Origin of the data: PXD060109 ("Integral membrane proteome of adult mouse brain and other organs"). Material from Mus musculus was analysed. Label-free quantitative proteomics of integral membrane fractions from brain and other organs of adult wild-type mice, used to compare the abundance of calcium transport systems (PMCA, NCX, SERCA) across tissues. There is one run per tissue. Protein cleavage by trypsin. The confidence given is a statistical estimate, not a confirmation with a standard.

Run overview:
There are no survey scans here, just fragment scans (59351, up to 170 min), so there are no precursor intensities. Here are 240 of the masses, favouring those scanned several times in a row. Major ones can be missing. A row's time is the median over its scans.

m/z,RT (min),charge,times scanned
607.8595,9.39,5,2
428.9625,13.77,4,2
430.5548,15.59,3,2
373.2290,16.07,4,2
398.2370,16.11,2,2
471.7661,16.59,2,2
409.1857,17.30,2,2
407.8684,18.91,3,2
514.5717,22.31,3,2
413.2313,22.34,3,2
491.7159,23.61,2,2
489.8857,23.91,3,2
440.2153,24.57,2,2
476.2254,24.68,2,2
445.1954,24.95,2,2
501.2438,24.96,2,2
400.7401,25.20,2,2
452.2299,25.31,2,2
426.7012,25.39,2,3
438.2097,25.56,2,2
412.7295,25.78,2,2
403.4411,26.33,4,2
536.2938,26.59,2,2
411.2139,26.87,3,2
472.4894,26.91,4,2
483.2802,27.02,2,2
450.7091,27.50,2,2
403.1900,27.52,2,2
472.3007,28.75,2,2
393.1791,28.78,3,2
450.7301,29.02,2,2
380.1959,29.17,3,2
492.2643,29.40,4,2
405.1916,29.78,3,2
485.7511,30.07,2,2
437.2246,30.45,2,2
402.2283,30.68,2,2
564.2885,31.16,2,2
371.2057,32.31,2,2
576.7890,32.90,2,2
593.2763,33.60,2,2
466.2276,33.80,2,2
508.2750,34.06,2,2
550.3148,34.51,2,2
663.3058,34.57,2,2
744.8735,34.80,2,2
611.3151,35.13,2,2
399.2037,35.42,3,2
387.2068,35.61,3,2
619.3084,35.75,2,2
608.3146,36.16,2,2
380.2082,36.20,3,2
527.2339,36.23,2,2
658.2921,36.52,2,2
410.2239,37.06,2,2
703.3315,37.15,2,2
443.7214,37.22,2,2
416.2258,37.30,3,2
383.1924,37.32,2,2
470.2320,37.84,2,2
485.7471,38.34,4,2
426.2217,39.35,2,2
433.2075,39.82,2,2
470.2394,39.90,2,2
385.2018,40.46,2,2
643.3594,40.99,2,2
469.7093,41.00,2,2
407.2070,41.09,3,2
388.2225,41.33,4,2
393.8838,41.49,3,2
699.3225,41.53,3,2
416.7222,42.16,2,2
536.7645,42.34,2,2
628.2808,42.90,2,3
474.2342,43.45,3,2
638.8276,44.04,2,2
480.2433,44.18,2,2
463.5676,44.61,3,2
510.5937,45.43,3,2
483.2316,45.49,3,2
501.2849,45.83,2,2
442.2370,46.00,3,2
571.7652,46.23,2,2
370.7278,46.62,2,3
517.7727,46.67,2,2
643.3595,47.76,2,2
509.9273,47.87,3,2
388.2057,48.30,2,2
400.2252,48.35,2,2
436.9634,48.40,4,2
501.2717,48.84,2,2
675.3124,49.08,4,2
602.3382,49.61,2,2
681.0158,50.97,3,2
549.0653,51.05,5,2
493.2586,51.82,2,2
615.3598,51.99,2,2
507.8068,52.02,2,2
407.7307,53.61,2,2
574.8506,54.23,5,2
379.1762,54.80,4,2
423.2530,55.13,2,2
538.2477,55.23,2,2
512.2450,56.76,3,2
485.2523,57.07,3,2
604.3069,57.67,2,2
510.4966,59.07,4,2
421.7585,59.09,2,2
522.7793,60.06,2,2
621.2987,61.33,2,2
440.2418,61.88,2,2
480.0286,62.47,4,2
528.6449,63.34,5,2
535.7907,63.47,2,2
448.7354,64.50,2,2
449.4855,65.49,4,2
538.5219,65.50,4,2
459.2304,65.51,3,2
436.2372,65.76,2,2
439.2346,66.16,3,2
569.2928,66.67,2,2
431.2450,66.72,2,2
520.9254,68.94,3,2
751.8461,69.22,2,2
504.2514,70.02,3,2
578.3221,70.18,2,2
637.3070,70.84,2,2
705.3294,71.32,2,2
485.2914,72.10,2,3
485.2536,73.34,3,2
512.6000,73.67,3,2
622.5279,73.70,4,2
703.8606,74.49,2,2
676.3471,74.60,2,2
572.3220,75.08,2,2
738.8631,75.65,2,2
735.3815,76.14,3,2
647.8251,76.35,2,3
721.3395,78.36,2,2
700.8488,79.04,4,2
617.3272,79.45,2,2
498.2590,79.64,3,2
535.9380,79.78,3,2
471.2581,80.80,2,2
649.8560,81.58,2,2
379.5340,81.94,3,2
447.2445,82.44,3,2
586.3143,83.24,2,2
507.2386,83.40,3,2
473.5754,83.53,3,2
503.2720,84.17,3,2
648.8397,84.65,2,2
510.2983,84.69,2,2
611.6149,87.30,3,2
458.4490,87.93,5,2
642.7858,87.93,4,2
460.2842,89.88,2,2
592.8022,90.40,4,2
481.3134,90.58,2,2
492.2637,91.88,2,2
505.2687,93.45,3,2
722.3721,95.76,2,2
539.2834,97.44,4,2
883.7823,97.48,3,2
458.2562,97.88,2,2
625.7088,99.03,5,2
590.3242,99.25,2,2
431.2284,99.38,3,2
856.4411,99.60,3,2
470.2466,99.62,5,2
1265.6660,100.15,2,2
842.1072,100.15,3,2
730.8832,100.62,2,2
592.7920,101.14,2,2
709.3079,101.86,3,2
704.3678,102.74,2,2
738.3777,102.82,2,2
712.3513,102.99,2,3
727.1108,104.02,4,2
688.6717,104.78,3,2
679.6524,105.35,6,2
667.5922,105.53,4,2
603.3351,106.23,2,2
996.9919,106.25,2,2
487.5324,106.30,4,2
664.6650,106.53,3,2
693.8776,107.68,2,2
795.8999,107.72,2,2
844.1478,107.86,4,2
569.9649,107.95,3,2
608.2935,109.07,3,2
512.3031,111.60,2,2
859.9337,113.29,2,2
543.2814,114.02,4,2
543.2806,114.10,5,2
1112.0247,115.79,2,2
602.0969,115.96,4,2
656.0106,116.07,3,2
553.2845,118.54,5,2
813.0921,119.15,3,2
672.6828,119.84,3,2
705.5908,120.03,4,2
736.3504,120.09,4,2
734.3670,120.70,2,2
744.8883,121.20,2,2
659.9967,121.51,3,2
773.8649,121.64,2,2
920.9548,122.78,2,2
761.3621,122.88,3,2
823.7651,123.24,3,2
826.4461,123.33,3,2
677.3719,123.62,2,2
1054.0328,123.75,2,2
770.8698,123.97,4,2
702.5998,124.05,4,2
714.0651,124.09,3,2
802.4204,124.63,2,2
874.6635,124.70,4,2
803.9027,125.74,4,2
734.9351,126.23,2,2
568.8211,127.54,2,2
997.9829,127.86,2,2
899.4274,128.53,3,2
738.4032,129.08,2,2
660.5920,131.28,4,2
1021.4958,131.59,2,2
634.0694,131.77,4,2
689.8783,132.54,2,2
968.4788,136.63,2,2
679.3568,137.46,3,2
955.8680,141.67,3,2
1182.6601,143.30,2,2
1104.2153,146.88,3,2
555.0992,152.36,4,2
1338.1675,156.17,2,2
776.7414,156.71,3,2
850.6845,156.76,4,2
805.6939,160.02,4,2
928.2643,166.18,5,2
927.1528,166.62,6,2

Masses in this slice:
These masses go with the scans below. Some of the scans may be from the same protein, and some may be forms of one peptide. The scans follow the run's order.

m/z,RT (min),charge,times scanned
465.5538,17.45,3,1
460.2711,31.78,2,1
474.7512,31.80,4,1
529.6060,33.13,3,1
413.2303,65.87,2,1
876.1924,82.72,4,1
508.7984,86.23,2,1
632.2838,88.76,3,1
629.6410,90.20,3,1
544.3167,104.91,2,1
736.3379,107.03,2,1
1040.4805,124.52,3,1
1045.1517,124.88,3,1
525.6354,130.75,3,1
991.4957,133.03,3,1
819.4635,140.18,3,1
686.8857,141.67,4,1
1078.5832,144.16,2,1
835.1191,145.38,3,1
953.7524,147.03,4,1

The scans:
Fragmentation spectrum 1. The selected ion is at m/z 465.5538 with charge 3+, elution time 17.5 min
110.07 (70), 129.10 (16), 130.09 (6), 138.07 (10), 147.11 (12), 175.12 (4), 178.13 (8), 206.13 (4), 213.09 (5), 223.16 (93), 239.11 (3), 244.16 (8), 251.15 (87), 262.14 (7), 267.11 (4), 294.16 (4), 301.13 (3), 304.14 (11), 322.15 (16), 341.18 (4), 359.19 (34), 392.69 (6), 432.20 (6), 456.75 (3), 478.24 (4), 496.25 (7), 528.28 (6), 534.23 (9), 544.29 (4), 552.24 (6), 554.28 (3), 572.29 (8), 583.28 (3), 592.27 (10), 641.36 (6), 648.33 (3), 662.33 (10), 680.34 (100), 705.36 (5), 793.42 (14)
Assignments: 110.07 (imm H) | 129.10 (y1-H2O) | 130.09 (y1-NH3) | 147.11 (y1) | 244.16 (y2) | 301.13 (b5-H2O++) | 528.28 (y5-CH4SO) | 592.27 (y5) | 641.36 (y6-CH4SO) | 705.36 (y6)
Proposed peptide: NEHHTALSNM(ox)PK - highly likely, 90%
Source protein: Leucyl-cystinyl aminopeptidase (Lnpep, Q8C129)

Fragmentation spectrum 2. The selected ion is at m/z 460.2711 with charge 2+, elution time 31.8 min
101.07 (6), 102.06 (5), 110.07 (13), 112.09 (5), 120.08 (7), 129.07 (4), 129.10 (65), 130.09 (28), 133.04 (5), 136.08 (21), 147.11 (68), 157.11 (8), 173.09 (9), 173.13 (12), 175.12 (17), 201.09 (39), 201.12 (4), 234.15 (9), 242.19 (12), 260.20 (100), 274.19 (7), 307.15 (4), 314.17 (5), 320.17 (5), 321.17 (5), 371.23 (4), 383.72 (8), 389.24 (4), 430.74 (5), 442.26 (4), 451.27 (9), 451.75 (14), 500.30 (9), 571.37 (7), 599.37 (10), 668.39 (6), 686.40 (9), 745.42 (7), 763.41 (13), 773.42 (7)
Assignments: 112.09 (imm R-NH3) | 120.08 (imm F) | 129.10 (y1-H2O) | 130.09 (y1-NH3) | 147.11 (y1) | 234.15 (y2) | 321.17 (y3) | 451.27 (p-H2O++) | 500.30 (b4) | 571.37 (a5) | 599.37 (b5) | 668.39 (b6-H2O) | 686.40 (b6) | 745.42 (y7-H2O) | 773.42 (b7)
Proposed peptide: RPVFVSSK - almost certain, 99%
Source protein: Zinc finger CCCH-type antiviral protein 1 (Zc3hav1, Q3UPF5)

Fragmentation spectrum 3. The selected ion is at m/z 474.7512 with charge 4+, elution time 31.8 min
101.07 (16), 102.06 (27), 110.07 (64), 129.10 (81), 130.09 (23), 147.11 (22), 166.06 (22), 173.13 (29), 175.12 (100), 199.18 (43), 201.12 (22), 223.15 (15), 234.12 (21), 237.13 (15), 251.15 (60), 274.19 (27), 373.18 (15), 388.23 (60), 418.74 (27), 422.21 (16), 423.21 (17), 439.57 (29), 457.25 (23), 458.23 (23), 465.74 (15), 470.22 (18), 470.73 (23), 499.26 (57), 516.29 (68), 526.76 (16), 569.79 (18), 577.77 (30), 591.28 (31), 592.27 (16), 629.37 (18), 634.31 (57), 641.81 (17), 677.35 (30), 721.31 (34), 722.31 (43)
Assignments: 101.07 (imm Q) | 102.06 (imm E) | 110.07 (imm H) | 175.12 (y1) | 223.15 (a2) | 237.13 (internal HV) | 251.15 (b2) | 274.19 (y2) | 388.23 (y3) | 423.21 (b10+++) | 499.26 (y4-NH3) | 516.29 (y4) | 569.79 (b9++) | 629.37 (y5) | 634.31 (b10++)
Proposed peptide: LHVKEHQHEEIQNVR - almost certain, 99%
Source protein: Atlastin-3 (Atl3, Q91YH5)

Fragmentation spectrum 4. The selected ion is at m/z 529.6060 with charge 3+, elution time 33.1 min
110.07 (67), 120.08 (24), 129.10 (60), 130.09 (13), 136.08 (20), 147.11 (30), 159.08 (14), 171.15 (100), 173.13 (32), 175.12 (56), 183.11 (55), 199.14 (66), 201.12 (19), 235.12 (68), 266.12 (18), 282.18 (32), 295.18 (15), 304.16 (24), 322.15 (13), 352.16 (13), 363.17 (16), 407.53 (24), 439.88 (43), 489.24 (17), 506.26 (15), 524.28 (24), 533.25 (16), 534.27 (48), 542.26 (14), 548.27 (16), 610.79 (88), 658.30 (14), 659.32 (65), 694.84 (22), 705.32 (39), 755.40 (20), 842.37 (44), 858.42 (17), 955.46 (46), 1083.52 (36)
Assignments: 110.07 (imm H) | 171.15 (a2) | 175.12 (y1) | 199.14 (b2) | 235.12 (internal PH) | 266.12 (internal HQ) | 304.16 (y2) | 439.88 (y11+++) | 489.24 (y4) | 533.25 (y9-H2O++) | 542.26 (y9++) | 610.79 (y10++) | 659.32 (y11++) | 694.84 (y12++) | 705.32 (y6) | 842.37 (y7) | 955.46 (y8) | 1083.52 (y9)
Proposed peptide: VVAPHQLHSEANER - almost certain, 99%
Source protein: Mitochondrial import inner membrane translocase subunit Tim29 (Timm29, Q8BGX2)

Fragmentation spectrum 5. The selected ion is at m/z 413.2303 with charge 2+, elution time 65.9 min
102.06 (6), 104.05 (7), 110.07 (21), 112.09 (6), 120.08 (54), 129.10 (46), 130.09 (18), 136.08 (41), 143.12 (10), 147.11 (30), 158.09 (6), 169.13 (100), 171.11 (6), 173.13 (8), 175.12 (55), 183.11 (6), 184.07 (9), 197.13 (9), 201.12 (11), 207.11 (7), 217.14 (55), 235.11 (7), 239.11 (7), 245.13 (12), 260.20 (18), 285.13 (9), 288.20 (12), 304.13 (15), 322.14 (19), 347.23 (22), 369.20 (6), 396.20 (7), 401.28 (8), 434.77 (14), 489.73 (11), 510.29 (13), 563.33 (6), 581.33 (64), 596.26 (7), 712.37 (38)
Assignments: 104.05 (imm M) | 129.10 (y1-H2O) | 130.09 (y1-NH3) | 136.08 (imm Y) | 147.11 (y1) | 173.13 (internal SL-CO) | 183.11 (internal SL-H2O) | 201.12 (internal SL) | 207.11 (internal AY-CO) | 217.14 (a2) | 235.11 (internal AY) | 245.13 (b2) | 260.20 (y2) | 304.13 (internal AYS-H2O) | 322.14 (internal AYS) | 347.23 (y3) | 510.29 (y4) | 581.33 (y5) | 712.37 (y6)
Proposed peptide: LMAYSLK - almost certain, 99%
Source protein: Serine/threonine-protein kinase 16 (Stk16, O88697)

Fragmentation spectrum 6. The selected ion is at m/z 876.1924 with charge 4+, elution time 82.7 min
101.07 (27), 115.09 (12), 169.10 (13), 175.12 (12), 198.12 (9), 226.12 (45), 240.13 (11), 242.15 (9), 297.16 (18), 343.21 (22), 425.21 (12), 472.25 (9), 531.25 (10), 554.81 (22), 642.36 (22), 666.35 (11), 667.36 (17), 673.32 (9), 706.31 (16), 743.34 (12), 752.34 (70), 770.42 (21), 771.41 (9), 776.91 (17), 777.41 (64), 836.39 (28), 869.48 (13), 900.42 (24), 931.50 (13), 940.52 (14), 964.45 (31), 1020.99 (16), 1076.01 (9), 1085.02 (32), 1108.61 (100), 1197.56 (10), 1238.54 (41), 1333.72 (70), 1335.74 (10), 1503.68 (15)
Assignments: 101.07 (imm Q) | 169.10 (internal PA) | 175.12 (y1) | 198.12 (internal QP-CO) | 226.12 (internal QP) | 240.13 (internal APA) | 242.15 (internal QL) | 297.16 (internal PAQ) | 343.21 (y3) | 425.21 (internal PAQQ) | 472.25 (y4) | 554.81 (y11++) | 642.36 (y6) | 666.35 (internal PAQQLQ) | 667.36 (y13++) | 743.34 (b13-H2O++) | 752.34 (b13++) | 770.42 (y7) | 836.39 (b15++) | 869.48 (y8) | 900.42 (b16++) | 940.52 (y9) | 964.45 (b17++) | 1020.99 (b18++) | 1076.01 (b19-H2O++) | 1085.02 (b19++) | 1108.61 (y11) | 1197.56 (b21++) | 1238.54 (b10) | 1333.72 (y13) | 1503.68 (b13)
Proposed peptide: EEDLSHRNQEPPAPAQQLQPQPAAVQGLEPAR - highly likely, 90%
Source protein: Putative divalent cation/proton antiporter TMEM165 (Tmem165, P52875)

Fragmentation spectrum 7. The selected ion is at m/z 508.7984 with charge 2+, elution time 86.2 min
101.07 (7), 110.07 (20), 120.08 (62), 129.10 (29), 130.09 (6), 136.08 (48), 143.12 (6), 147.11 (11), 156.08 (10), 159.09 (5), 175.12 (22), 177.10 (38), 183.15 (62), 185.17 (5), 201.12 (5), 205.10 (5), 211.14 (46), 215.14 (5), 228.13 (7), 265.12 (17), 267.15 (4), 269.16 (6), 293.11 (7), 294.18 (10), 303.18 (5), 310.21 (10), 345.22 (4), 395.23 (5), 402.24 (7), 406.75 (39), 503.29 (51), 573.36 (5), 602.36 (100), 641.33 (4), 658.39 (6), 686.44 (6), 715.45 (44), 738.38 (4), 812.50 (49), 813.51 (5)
Assignments: 101.07 (imm Q) | 120.08 (imm F) | 175.12 (y1) | 177.10 (a2) | 183.15 (internal PL-CO) | 201.12 (internal VT) | 205.10 (b2) | 211.14 (internal PL) | 228.13 (internal VQ) | 303.18 (y2) | 310.21 (internal PLV) | 402.24 (y3) | 406.75 (y7++) | 503.29 (y4) | 602.36 (y5) | 715.45 (y6) | 812.50 (y7)
Proposed peptide: GFPLVTVQR - almost certain, 99%
Source protein: Leucyl-cystinyl aminopeptidase (Lnpep, Q8C129)

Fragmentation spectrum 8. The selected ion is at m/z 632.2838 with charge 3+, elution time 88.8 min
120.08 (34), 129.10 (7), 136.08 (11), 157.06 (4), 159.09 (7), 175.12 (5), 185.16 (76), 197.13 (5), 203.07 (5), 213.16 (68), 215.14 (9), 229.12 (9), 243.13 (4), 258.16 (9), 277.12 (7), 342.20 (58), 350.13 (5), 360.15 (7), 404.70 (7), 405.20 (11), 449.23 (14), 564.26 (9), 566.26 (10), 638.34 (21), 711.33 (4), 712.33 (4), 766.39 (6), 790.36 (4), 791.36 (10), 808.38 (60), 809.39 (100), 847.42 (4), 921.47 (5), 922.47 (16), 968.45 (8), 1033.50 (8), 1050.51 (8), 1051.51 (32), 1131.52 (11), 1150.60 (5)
Assignments: 120.08 (imm F) | 136.08 (imm Y) | 159.09 (imm W) | 175.12 (y1) | 203.07 (b2) | 350.13 (b3) | 566.26 (y9++) | 638.34 (y5) | 766.39 (y6) | 968.45 (y8) | 1131.52 (y9)
Proposed peptide: SDFEWVYSDQPHTQR - almost certain, 99%
Source protein: Sphingolipid delta(4)-desaturase/C4-monooxygenase DES2 (Degs2, Q8R2F2)

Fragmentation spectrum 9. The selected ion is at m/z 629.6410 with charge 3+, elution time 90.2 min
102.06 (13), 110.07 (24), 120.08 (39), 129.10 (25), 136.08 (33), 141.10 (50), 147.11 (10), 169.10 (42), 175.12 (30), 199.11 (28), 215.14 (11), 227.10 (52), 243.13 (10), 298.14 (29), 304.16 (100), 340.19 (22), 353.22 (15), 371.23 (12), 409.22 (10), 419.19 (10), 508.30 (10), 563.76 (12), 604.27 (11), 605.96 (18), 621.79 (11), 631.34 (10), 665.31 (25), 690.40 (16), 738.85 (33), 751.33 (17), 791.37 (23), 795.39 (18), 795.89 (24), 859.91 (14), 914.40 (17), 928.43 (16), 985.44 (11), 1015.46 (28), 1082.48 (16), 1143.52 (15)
Assignments: 102.06 (imm E) | 110.07 (imm H) | 120.08 (imm F) | 141.10 (a2) | 169.10 (b2) | 175.12 (y1) | 199.11 (internal PE-CO) | 215.14 (internal EL-CO) | 227.10 (internal PE) | 243.13 (internal EL) | 298.14 (b3) | 304.16 (y2) | 340.19 (internal PEL) | 419.19 (y3) | 605.96 (y15+++) | 621.79 (y10++) | 631.34 (y5) | 665.31 (y11++) | 738.85 (y12++) | 791.37 (y6) | 795.39 (y13++) | 795.89 (y13++ M+1) | 859.91 (y14++) | 928.43 (y7) | 1015.46 (y8) | 1143.52 (y9)
Proposed peptide: APELFSVQSHC(cam)VIDER - almost certain, 99%
Source protein: Serine/threonine-protein kinase 16 (Stk16, O88697)

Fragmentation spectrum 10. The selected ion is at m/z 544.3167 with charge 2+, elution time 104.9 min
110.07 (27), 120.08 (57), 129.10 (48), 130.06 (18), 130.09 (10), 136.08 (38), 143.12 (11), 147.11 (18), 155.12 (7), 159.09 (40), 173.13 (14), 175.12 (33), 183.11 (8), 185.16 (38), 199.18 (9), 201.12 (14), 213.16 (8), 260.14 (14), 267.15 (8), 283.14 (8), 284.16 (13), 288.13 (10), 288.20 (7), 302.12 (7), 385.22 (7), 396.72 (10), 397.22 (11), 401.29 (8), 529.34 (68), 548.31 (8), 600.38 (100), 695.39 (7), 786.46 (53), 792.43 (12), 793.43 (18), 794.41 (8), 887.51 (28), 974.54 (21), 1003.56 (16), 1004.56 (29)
Assignments: 159.09 (imm W) | 173.13 (a2) | 175.12 (y1) | 183.11 (b2-H2O) | 201.12 (b2) | 260.14 (internal TW-CO) | 284.16 (b3-H2O) | 288.13 (internal TW) | 288.20 (y2) | 385.22 (y7-NH3++) | 401.29 (y3) | 529.34 (y5) | 600.38 (y6) | 786.46 (y7) | 887.51 (y8) | 974.54 (y9)
Proposed peptide: LSTWAGALLR - almost certain, 99%
Source protein: Mitochondrial import inner membrane translocase subunit Tim29 (Timm29, Q8BGX2)

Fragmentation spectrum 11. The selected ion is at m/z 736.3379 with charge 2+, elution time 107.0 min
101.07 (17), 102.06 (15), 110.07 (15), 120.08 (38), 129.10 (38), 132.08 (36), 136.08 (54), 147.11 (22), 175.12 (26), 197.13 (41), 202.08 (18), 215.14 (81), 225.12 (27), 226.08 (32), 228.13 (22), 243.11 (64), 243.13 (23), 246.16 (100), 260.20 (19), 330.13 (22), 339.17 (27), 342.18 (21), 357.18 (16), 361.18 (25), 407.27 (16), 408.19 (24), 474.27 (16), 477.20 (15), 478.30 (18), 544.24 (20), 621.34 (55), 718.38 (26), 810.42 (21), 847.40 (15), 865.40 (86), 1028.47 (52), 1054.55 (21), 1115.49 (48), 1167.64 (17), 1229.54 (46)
Assignments: 102.06 (a1) | 120.08 (imm F) | 136.08 (imm Y) | 175.12 (y1) | 202.08 (internal NS) | 215.14 (a2) | 225.12 (b2-H2O) | 228.13 (internal LN) | 243.13 (b2) | 246.16 (y2) | 339.17 (b3-H2O) | 357.18 (b3) | 361.18 (y3) | 474.27 (y4) | 621.34 (y5) | 847.40 (y7-H2O) | 865.40 (y7) | 1028.47 (y8) | 1115.49 (y9) | 1229.54 (y10)
Proposed peptide: ELNSYEDFLDAR - almost certain, 99%
Source protein: Leucyl-cystinyl aminopeptidase (Lnpep, Q8C129)

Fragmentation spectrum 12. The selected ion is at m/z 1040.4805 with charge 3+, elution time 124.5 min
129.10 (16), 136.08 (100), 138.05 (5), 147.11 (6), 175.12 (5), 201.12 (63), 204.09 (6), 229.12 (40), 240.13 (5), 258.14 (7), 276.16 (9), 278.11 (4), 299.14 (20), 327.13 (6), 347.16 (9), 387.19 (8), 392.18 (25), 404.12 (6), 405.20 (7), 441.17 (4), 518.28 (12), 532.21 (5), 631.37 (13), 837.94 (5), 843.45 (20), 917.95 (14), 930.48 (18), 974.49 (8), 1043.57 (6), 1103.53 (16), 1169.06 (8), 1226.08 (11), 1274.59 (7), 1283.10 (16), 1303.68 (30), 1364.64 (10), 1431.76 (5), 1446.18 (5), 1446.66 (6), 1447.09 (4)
Assignments: 129.10 (y1-H2O) | 136.08 (imm Y) | 147.11 (y1) | 201.12 (a2) | 229.12 (b2) | 258.14 (y2-H2O) | 276.16 (y2) | 278.11 (internal YN) | 299.14 (internal YY-CO) | 327.13 (internal YY) | 387.19 (y3-H2O) | 392.18 (b3) | 404.12 (internal C(cam)GGE) | 405.20 (y3) | 441.17 (internal YYN) | 518.28 (y4) | 631.37 (y5) | 837.94 (y15++) | 843.45 (y7) | 917.95 (y16++) | 930.48 (y8) | 974.49 (y17++) | 1043.57 (y9) | 1103.53 (y19++) | 1169.06 (y20++) | 1226.08 (y21++) | 1274.59 (y22-NH3++) | 1283.10 (y22++) | 1303.68 (y11) | 1364.64 (y23++) | 1431.76 (y12) | 1446.18 (y24++)
Proposed peptide: DIYYNNMEEIC(cam)GGEKPYLSPDILEEK - almost certain, 99%
Source protein: Atlastin-3 (Atl3, Q91YH5)

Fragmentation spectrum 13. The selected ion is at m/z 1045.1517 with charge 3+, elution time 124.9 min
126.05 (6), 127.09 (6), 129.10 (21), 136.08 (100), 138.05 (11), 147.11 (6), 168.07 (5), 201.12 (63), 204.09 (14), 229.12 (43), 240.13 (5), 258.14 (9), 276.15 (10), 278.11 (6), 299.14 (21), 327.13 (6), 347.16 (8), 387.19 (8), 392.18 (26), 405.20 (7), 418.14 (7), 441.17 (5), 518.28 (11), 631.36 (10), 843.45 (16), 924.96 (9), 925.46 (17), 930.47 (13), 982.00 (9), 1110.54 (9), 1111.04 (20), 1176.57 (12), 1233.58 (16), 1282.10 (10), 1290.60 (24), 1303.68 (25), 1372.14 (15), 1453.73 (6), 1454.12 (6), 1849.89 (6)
Assignments: 129.10 (y1-H2O) | 136.08 (imm Y) | 147.11 (y1) | 201.12 (a2) | 229.12 (b2) | 258.14 (y2-H2O) | 276.15 (y2) | 278.11 (internal YN) | 299.14 (internal YY-CO) | 327.13 (internal YY) | 387.19 (y3-H2O) | 392.18 (b3) | 405.20 (y3) | 418.14 (internal C(pam)GGE) | 441.17 (internal YYN) | 518.28 (y4) | 631.36 (y5) | 843.45 (y7) | 930.47 (y8) | 1110.54 (y19++) | 1111.04 (y19++ M+1) | 1303.68 (y11)
Proposed peptide: DIYYNNMEEIC(pam)GGEKPYLSPDILEEK - less likely, 35%; or none of these - more likely than not, 65%
Source protein: Atlastin-3 (Atl3, Q91YH5), if the peptide is right

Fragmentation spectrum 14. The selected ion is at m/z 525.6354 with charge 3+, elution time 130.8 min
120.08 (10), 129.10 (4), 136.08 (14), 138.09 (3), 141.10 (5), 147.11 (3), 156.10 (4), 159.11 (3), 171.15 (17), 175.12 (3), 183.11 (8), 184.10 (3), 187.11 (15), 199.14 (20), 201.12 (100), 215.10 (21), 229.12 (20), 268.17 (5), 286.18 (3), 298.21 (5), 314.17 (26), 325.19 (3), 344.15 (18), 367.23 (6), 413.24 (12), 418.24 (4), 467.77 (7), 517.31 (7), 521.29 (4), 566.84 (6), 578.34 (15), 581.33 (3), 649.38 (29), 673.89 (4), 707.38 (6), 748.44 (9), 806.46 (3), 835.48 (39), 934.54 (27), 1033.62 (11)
Assignments: 120.08 (imm F) | 129.10 (y1-H2O) | 147.11 (y1) | 159.11 (internal VS-CO) | 171.15 (internal VV-CO) | 187.11 (internal VS) | 199.14 (internal VV) | 201.12 (a2) | 215.10 (internal DV) | 229.12 (b2) | 268.17 (internal VVS-H2O) | 286.18 (internal VVS) | 298.21 (internal VVV) | 314.17 (internal DVV) | 325.19 (y6++) | 344.15 (b3) | 413.24 (internal DVVV) | 418.24 (y8++) | 467.77 (y9++) | 517.31 (y10++) | 566.84 (y11++) | 578.34 (y5) | 649.38 (y6) | 673.89 (y13++) | 748.44 (y7) | 835.48 (y8) | 934.54 (y9) | 1033.62 (y10)
Proposed peptide: DLDVVVVSVAGAFRK - almost certain, 99%
Source protein: Atlastin-3 (Atl3, Q91YH5)

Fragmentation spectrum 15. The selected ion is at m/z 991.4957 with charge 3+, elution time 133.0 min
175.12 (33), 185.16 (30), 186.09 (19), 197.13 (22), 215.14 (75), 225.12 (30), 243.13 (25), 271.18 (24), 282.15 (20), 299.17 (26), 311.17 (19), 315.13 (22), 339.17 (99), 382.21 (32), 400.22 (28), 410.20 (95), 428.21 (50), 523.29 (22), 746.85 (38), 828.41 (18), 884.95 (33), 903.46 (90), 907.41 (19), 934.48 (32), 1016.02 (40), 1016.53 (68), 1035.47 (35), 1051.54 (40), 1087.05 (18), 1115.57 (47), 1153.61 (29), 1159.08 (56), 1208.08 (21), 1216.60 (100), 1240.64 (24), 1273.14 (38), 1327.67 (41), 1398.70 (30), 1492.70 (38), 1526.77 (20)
Assignments: 175.12 (y1) | 186.09 (internal GGA) | 215.14 (a2) | 225.12 (b2-H2O) | 243.13 (b2) | 282.15 (b3-H2O) | 299.17 (internal LGGA) | 339.17 (b4-H2O) | 400.22 (a5) | 410.20 (b5-H2O) | 428.21 (b5) | 523.29 (b6-H2O) | 828.41 (y16++) | 884.95 (y17++) | 903.46 (y9) | 934.48 (y18++) | 1016.02 (y19++) | 1051.54 (y20++) | 1087.05 (y21++) | 1115.57 (y22++) | 1153.61 (y11) | 1159.08 (y23++) | 1208.08 (y24-NH3++) | 1216.60 (y24++) | 1240.64 (y12) | 1273.14 (y25++) | 1327.67 (y13) | 1398.70 (y14) | 1526.77 (y15)
Proposed peptide: ELGGAIDSGAAYVLEQASSHIGNSTQAAVR - almost certain, 99%
Source protein: Atlastin-3 (Atl3, Q91YH5)

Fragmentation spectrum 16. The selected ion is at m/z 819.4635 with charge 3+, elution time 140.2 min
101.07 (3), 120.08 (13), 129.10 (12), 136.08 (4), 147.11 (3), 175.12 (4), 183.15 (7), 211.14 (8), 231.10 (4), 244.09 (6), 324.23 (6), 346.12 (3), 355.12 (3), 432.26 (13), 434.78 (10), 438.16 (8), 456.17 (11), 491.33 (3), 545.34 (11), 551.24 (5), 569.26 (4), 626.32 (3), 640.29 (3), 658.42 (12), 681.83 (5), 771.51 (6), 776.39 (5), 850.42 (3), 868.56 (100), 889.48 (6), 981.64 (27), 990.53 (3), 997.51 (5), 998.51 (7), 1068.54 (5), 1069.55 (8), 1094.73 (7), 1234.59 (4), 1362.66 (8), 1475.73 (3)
Assignments: 101.07 (imm Q) | 120.08 (imm F) | 175.12 (y1) | 183.15 (internal LP-CO) | 211.14 (internal LP) | 231.10 (internal TE) | 244.09 (internal DQ) | 324.23 (internal ILP) | 346.12 (internal TED) | 432.26 (y4) | 434.78 (y8++) | 491.33 (y9++) | 545.34 (y5) | 658.42 (y6) | 681.83 (b12++) | 771.51 (y7) | 776.39 (b7) | 868.56 (y8) | 889.48 (b8) | 981.64 (y9) | 990.53 (b9) | 1094.73 (y10) | 1234.59 (b11) | 1362.66 (b12) | 1475.73 (b13)
Proposed peptide: LKDQGSFLTEDQILPLLLGISR - almost certain, 99%
Source protein: Serine/threonine-protein kinase 16 (Stk16, O88697)

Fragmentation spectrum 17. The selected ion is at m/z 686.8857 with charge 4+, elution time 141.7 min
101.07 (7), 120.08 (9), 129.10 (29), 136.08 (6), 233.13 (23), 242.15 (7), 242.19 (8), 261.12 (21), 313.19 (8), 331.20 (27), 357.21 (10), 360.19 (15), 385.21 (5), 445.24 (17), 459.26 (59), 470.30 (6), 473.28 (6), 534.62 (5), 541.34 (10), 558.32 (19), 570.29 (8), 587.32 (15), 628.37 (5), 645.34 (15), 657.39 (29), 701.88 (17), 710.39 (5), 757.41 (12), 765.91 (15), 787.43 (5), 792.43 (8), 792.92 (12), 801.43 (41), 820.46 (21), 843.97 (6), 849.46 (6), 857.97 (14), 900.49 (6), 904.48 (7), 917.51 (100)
Assignments: 101.07 (imm Q) | 120.08 (imm F) | 129.10 (y1-H2O) | 136.08 (imm Y) | 233.13 (internal PY-CO) | 242.15 (internal QL) | 242.19 (b2) | 261.12 (internal PY) | 313.19 (y3-H2O) | 331.20 (y3) | 357.21 (b3) | 360.19 (internal PYV) | 445.24 (y4) | 459.26 (y8++) | 470.30 (b4) | 473.28 (internal IPYV) | 534.62 (b14+++) | 541.34 (b5) | 558.32 (y5) | 587.32 (internal PYVLN) | 628.37 (b6) | 645.34 (b11++) | 657.39 (y6) | 701.88 (b12++) | 757.41 (b7) | 765.91 (b13++) | 792.43 (b14-H2O++) | 792.92 (b14-NH3++) | 801.43 (b14++) | 820.46 (y7) | 849.46 (b15-NH3++) | 857.97 (b15++) | 900.49 (y8-NH3) | 904.48 (b8) | 917.51 (y8)
Proposed peptide: LKDIASEFKEQLQALIPYVLNPSK - almost certain, 99%
Source protein: Atlastin-3 (Atl3, Q91YH5)

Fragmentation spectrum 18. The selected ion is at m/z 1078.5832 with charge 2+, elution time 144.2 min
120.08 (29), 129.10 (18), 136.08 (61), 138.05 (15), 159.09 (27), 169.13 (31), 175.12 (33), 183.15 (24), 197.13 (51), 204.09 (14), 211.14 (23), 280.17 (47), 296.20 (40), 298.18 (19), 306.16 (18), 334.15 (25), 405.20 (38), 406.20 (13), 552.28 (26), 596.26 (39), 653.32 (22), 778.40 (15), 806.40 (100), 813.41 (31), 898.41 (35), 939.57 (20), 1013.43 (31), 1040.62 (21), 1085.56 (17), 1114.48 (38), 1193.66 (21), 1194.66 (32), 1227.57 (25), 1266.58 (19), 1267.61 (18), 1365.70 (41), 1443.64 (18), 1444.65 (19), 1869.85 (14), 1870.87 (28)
Assignments: 120.08 (imm F) | 129.10 (y1-H2O) | 136.08 (imm Y) | 159.09 (imm W) | 306.16 (a2) | 334.15 (b2) | 813.41 (y7) | 1193.66 (y11)
Proposed peptide: WFAIFANLPIGLPYATSFK - about even, 50%; or none of these - about even, 50%
Source protein: Sphingolipid delta(4)-desaturase/C4-monooxygenase DES2 (Degs2, Q8R2F2), if the peptide is right
Likely interfering peptide: HC(cam)GQLPIPLSYVPVVMSELTDNMTFTER, 3+, precursor 1078.86. Ions: 175.12 (y1) | 552.28 (y4) | 596.26 (b5) | 653.32 (y5) | 806.40 (b7) | 898.41 (y7) | 1013.43 (y8) | 1114.48 (y9) | 1227.57 (y10) | 1365.70 (b12) | 1443.64 (y12)

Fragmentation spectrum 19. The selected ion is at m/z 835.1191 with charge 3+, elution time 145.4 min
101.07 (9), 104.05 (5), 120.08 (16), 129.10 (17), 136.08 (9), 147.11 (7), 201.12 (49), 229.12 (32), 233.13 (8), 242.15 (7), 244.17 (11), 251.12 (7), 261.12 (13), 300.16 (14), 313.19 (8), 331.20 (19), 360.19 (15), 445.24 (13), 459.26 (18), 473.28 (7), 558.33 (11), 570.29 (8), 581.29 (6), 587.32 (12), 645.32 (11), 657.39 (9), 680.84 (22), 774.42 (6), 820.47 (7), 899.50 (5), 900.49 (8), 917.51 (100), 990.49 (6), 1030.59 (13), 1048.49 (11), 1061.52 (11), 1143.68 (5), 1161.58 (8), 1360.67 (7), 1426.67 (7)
Compared with scan 17, the neutral mass is about 241.18 Da lighter. Recurring here: that scan's y3, y4, y5, y6, y8 and y8++. Moved by the same mass, divided by the ion's charge: that scan's b4 to 229.12 (b2 here), b5 to 300.16 (b3 here), b12++ to 581.29 (b10++ here), b13++ to 645.32 (b11++ here), b14++ to 680.84 (b12++ here).
Assignments: 101.07 (imm Q) | 120.08 (imm F) | 129.10 (y1-H2O) | 136.08 (imm Y) | 147.11 (y1) | 201.12 (a2) | 229.12 (b2) | 233.13 (internal PY-CO) | 242.15 (internal QL) | 261.12 (internal PY) | 300.16 (b3) | 313.19 (y3-H2O) | 331.20 (y3) | 360.19 (internal PYV) | 445.24 (y4) | 459.26 (y8++) | 473.28 (internal IPYV) | 558.33 (y5) | 581.29 (b10++) | 587.32 (internal PYVLN) | 645.32 (b11++) | 657.39 (y6) | 680.84 (b12++) | 899.50 (y8-H2O) | 900.49 (y8-NH3) | 917.51 (y8) | 1030.59 (y9) | 1048.49 (b9) | 1143.68 (y10) | 1161.58 (b10) | 1360.67 (b12)
Proposed peptide: DIASEFKEQLQALIPYVLNPSK - almost certain, 99%
Source protein: Atlastin-3 (Atl3, Q91YH5)

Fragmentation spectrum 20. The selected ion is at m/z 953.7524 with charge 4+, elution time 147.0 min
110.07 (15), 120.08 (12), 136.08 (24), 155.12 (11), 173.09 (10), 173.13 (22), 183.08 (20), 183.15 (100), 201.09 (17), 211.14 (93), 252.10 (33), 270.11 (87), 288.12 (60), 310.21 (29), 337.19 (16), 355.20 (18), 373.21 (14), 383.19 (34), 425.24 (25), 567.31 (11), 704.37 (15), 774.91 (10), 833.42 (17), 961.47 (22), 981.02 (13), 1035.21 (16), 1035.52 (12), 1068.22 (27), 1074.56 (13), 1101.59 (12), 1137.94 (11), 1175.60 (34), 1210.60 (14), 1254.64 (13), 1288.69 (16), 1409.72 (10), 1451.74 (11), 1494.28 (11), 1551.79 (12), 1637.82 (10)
Assignments: 110.07 (imm H) | 136.08 (imm Y) | 173.09 (a2) | 183.08 (b2-H2O) | 183.15 (internal IP-CO) | 201.09 (b2) | 211.14 (internal IP) | 270.11 (b3-H2O) | 288.12 (b3) | 310.21 (internal PIV) | 383.19 (b4-H2O) | 425.24 (internal PIVN(deam)) | 567.31 (y5) | 704.37 (y6) | 833.42 (y7) | 961.47 (y8) | 1074.56 (y9) | 1101.59 (y19++) | 1137.94 (y30+++) | 1175.60 (y10) | 1288.69 (y11) | 1494.28 (y26++) | 1551.79 (y27++) | 1637.82 (y14)
Proposed peptide: EASIPIVN(deam)GLSDLYHPIQILADYLTLQEHYGSLK - highly likely, 85%; or none of these - less likely, 15%
Source protein: Ornithine transcarbamylase, mitochondrial (Otc, P11725)

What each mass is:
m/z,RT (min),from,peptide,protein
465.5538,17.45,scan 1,NEHHTALSNM(ox)PK,Lnpep
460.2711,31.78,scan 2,RPVFVSSK,Zc3hav1
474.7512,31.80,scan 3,LHVKEHQHEEIQNVR,Atl3
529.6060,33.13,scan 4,VVAPHQLHSEANER,Timm29
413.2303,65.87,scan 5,LMAYSLK,Stk16
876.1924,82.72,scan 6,EEDLSHRNQEPPAPAQQLQPQPAAVQGLEPAR,Tmem165
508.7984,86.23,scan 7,GFPLVTVQR,Lnpep
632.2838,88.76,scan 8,SDFEWVYSDQPHTQR,Degs2
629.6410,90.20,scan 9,APELFSVQSHC(cam)VIDER,Stk16
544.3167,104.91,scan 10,LSTWAGALLR,Timm29
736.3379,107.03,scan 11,ELNSYEDFLDAR,Lnpep
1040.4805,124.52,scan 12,DIYYNNMEEIC(cam)GGEKPYLSPDILEEK,Atl3
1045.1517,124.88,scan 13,DIYYNNMEEIC(pam)GGEKPYLSPDILEEK (only a guess),"Atl3, if the peptide is right"
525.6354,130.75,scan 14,DLDVVVVSVAGAFRK,Atl3
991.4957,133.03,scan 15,ELGGAIDSGAAYVLEQASSHIGNSTQAAVR,Atl3
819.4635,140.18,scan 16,LKDQGSFLTEDQILPLLLGISR,Stk16
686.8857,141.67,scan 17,LKDIASEFKEQLQALIPYVLNPSK,Atl3
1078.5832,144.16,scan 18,WFAIFANLPIGLPYATSFK (uncertain),"Degs2, if the peptide is right"
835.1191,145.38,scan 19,DIASEFKEQLQALIPYVLNPSK,Atl3
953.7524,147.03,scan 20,EASIPIVN(deam)GLSDLYHPIQILADYLTLQEHYGSLK,Otc

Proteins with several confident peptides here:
- Scans 1, 7 and 11: 3 peptides of Leucyl-cystinyl aminopeptidase (Lnpep, Q8C129). These scans cover residues 322-333, 504-515 and 615-623 of its 1025 residues.
- Scans 3, 12, 14, 15, 17 and 19: 6 peptides of Atlastin-3 (Atl3, Q91YH5). These scans cover residues 57-71, 236-250, 282-305, 361-386 and 498-527 of its 541 residues. Scan 13 may belong here too.
- Scans 4 and 10: 2 peptides of Mitochondrial import inner membrane translocase subunit Tim29 (Timm29, Q8BGX2). These scans cover residues 37-46 and 204-217 of its 266 residues.
- Scans 5, 9 and 16: 3 peptides of Serine/threonine-protein kinase 16 (Stk16, O88697). These scans cover residues 80-86, 113-134 and 200-215 of its 305 residues.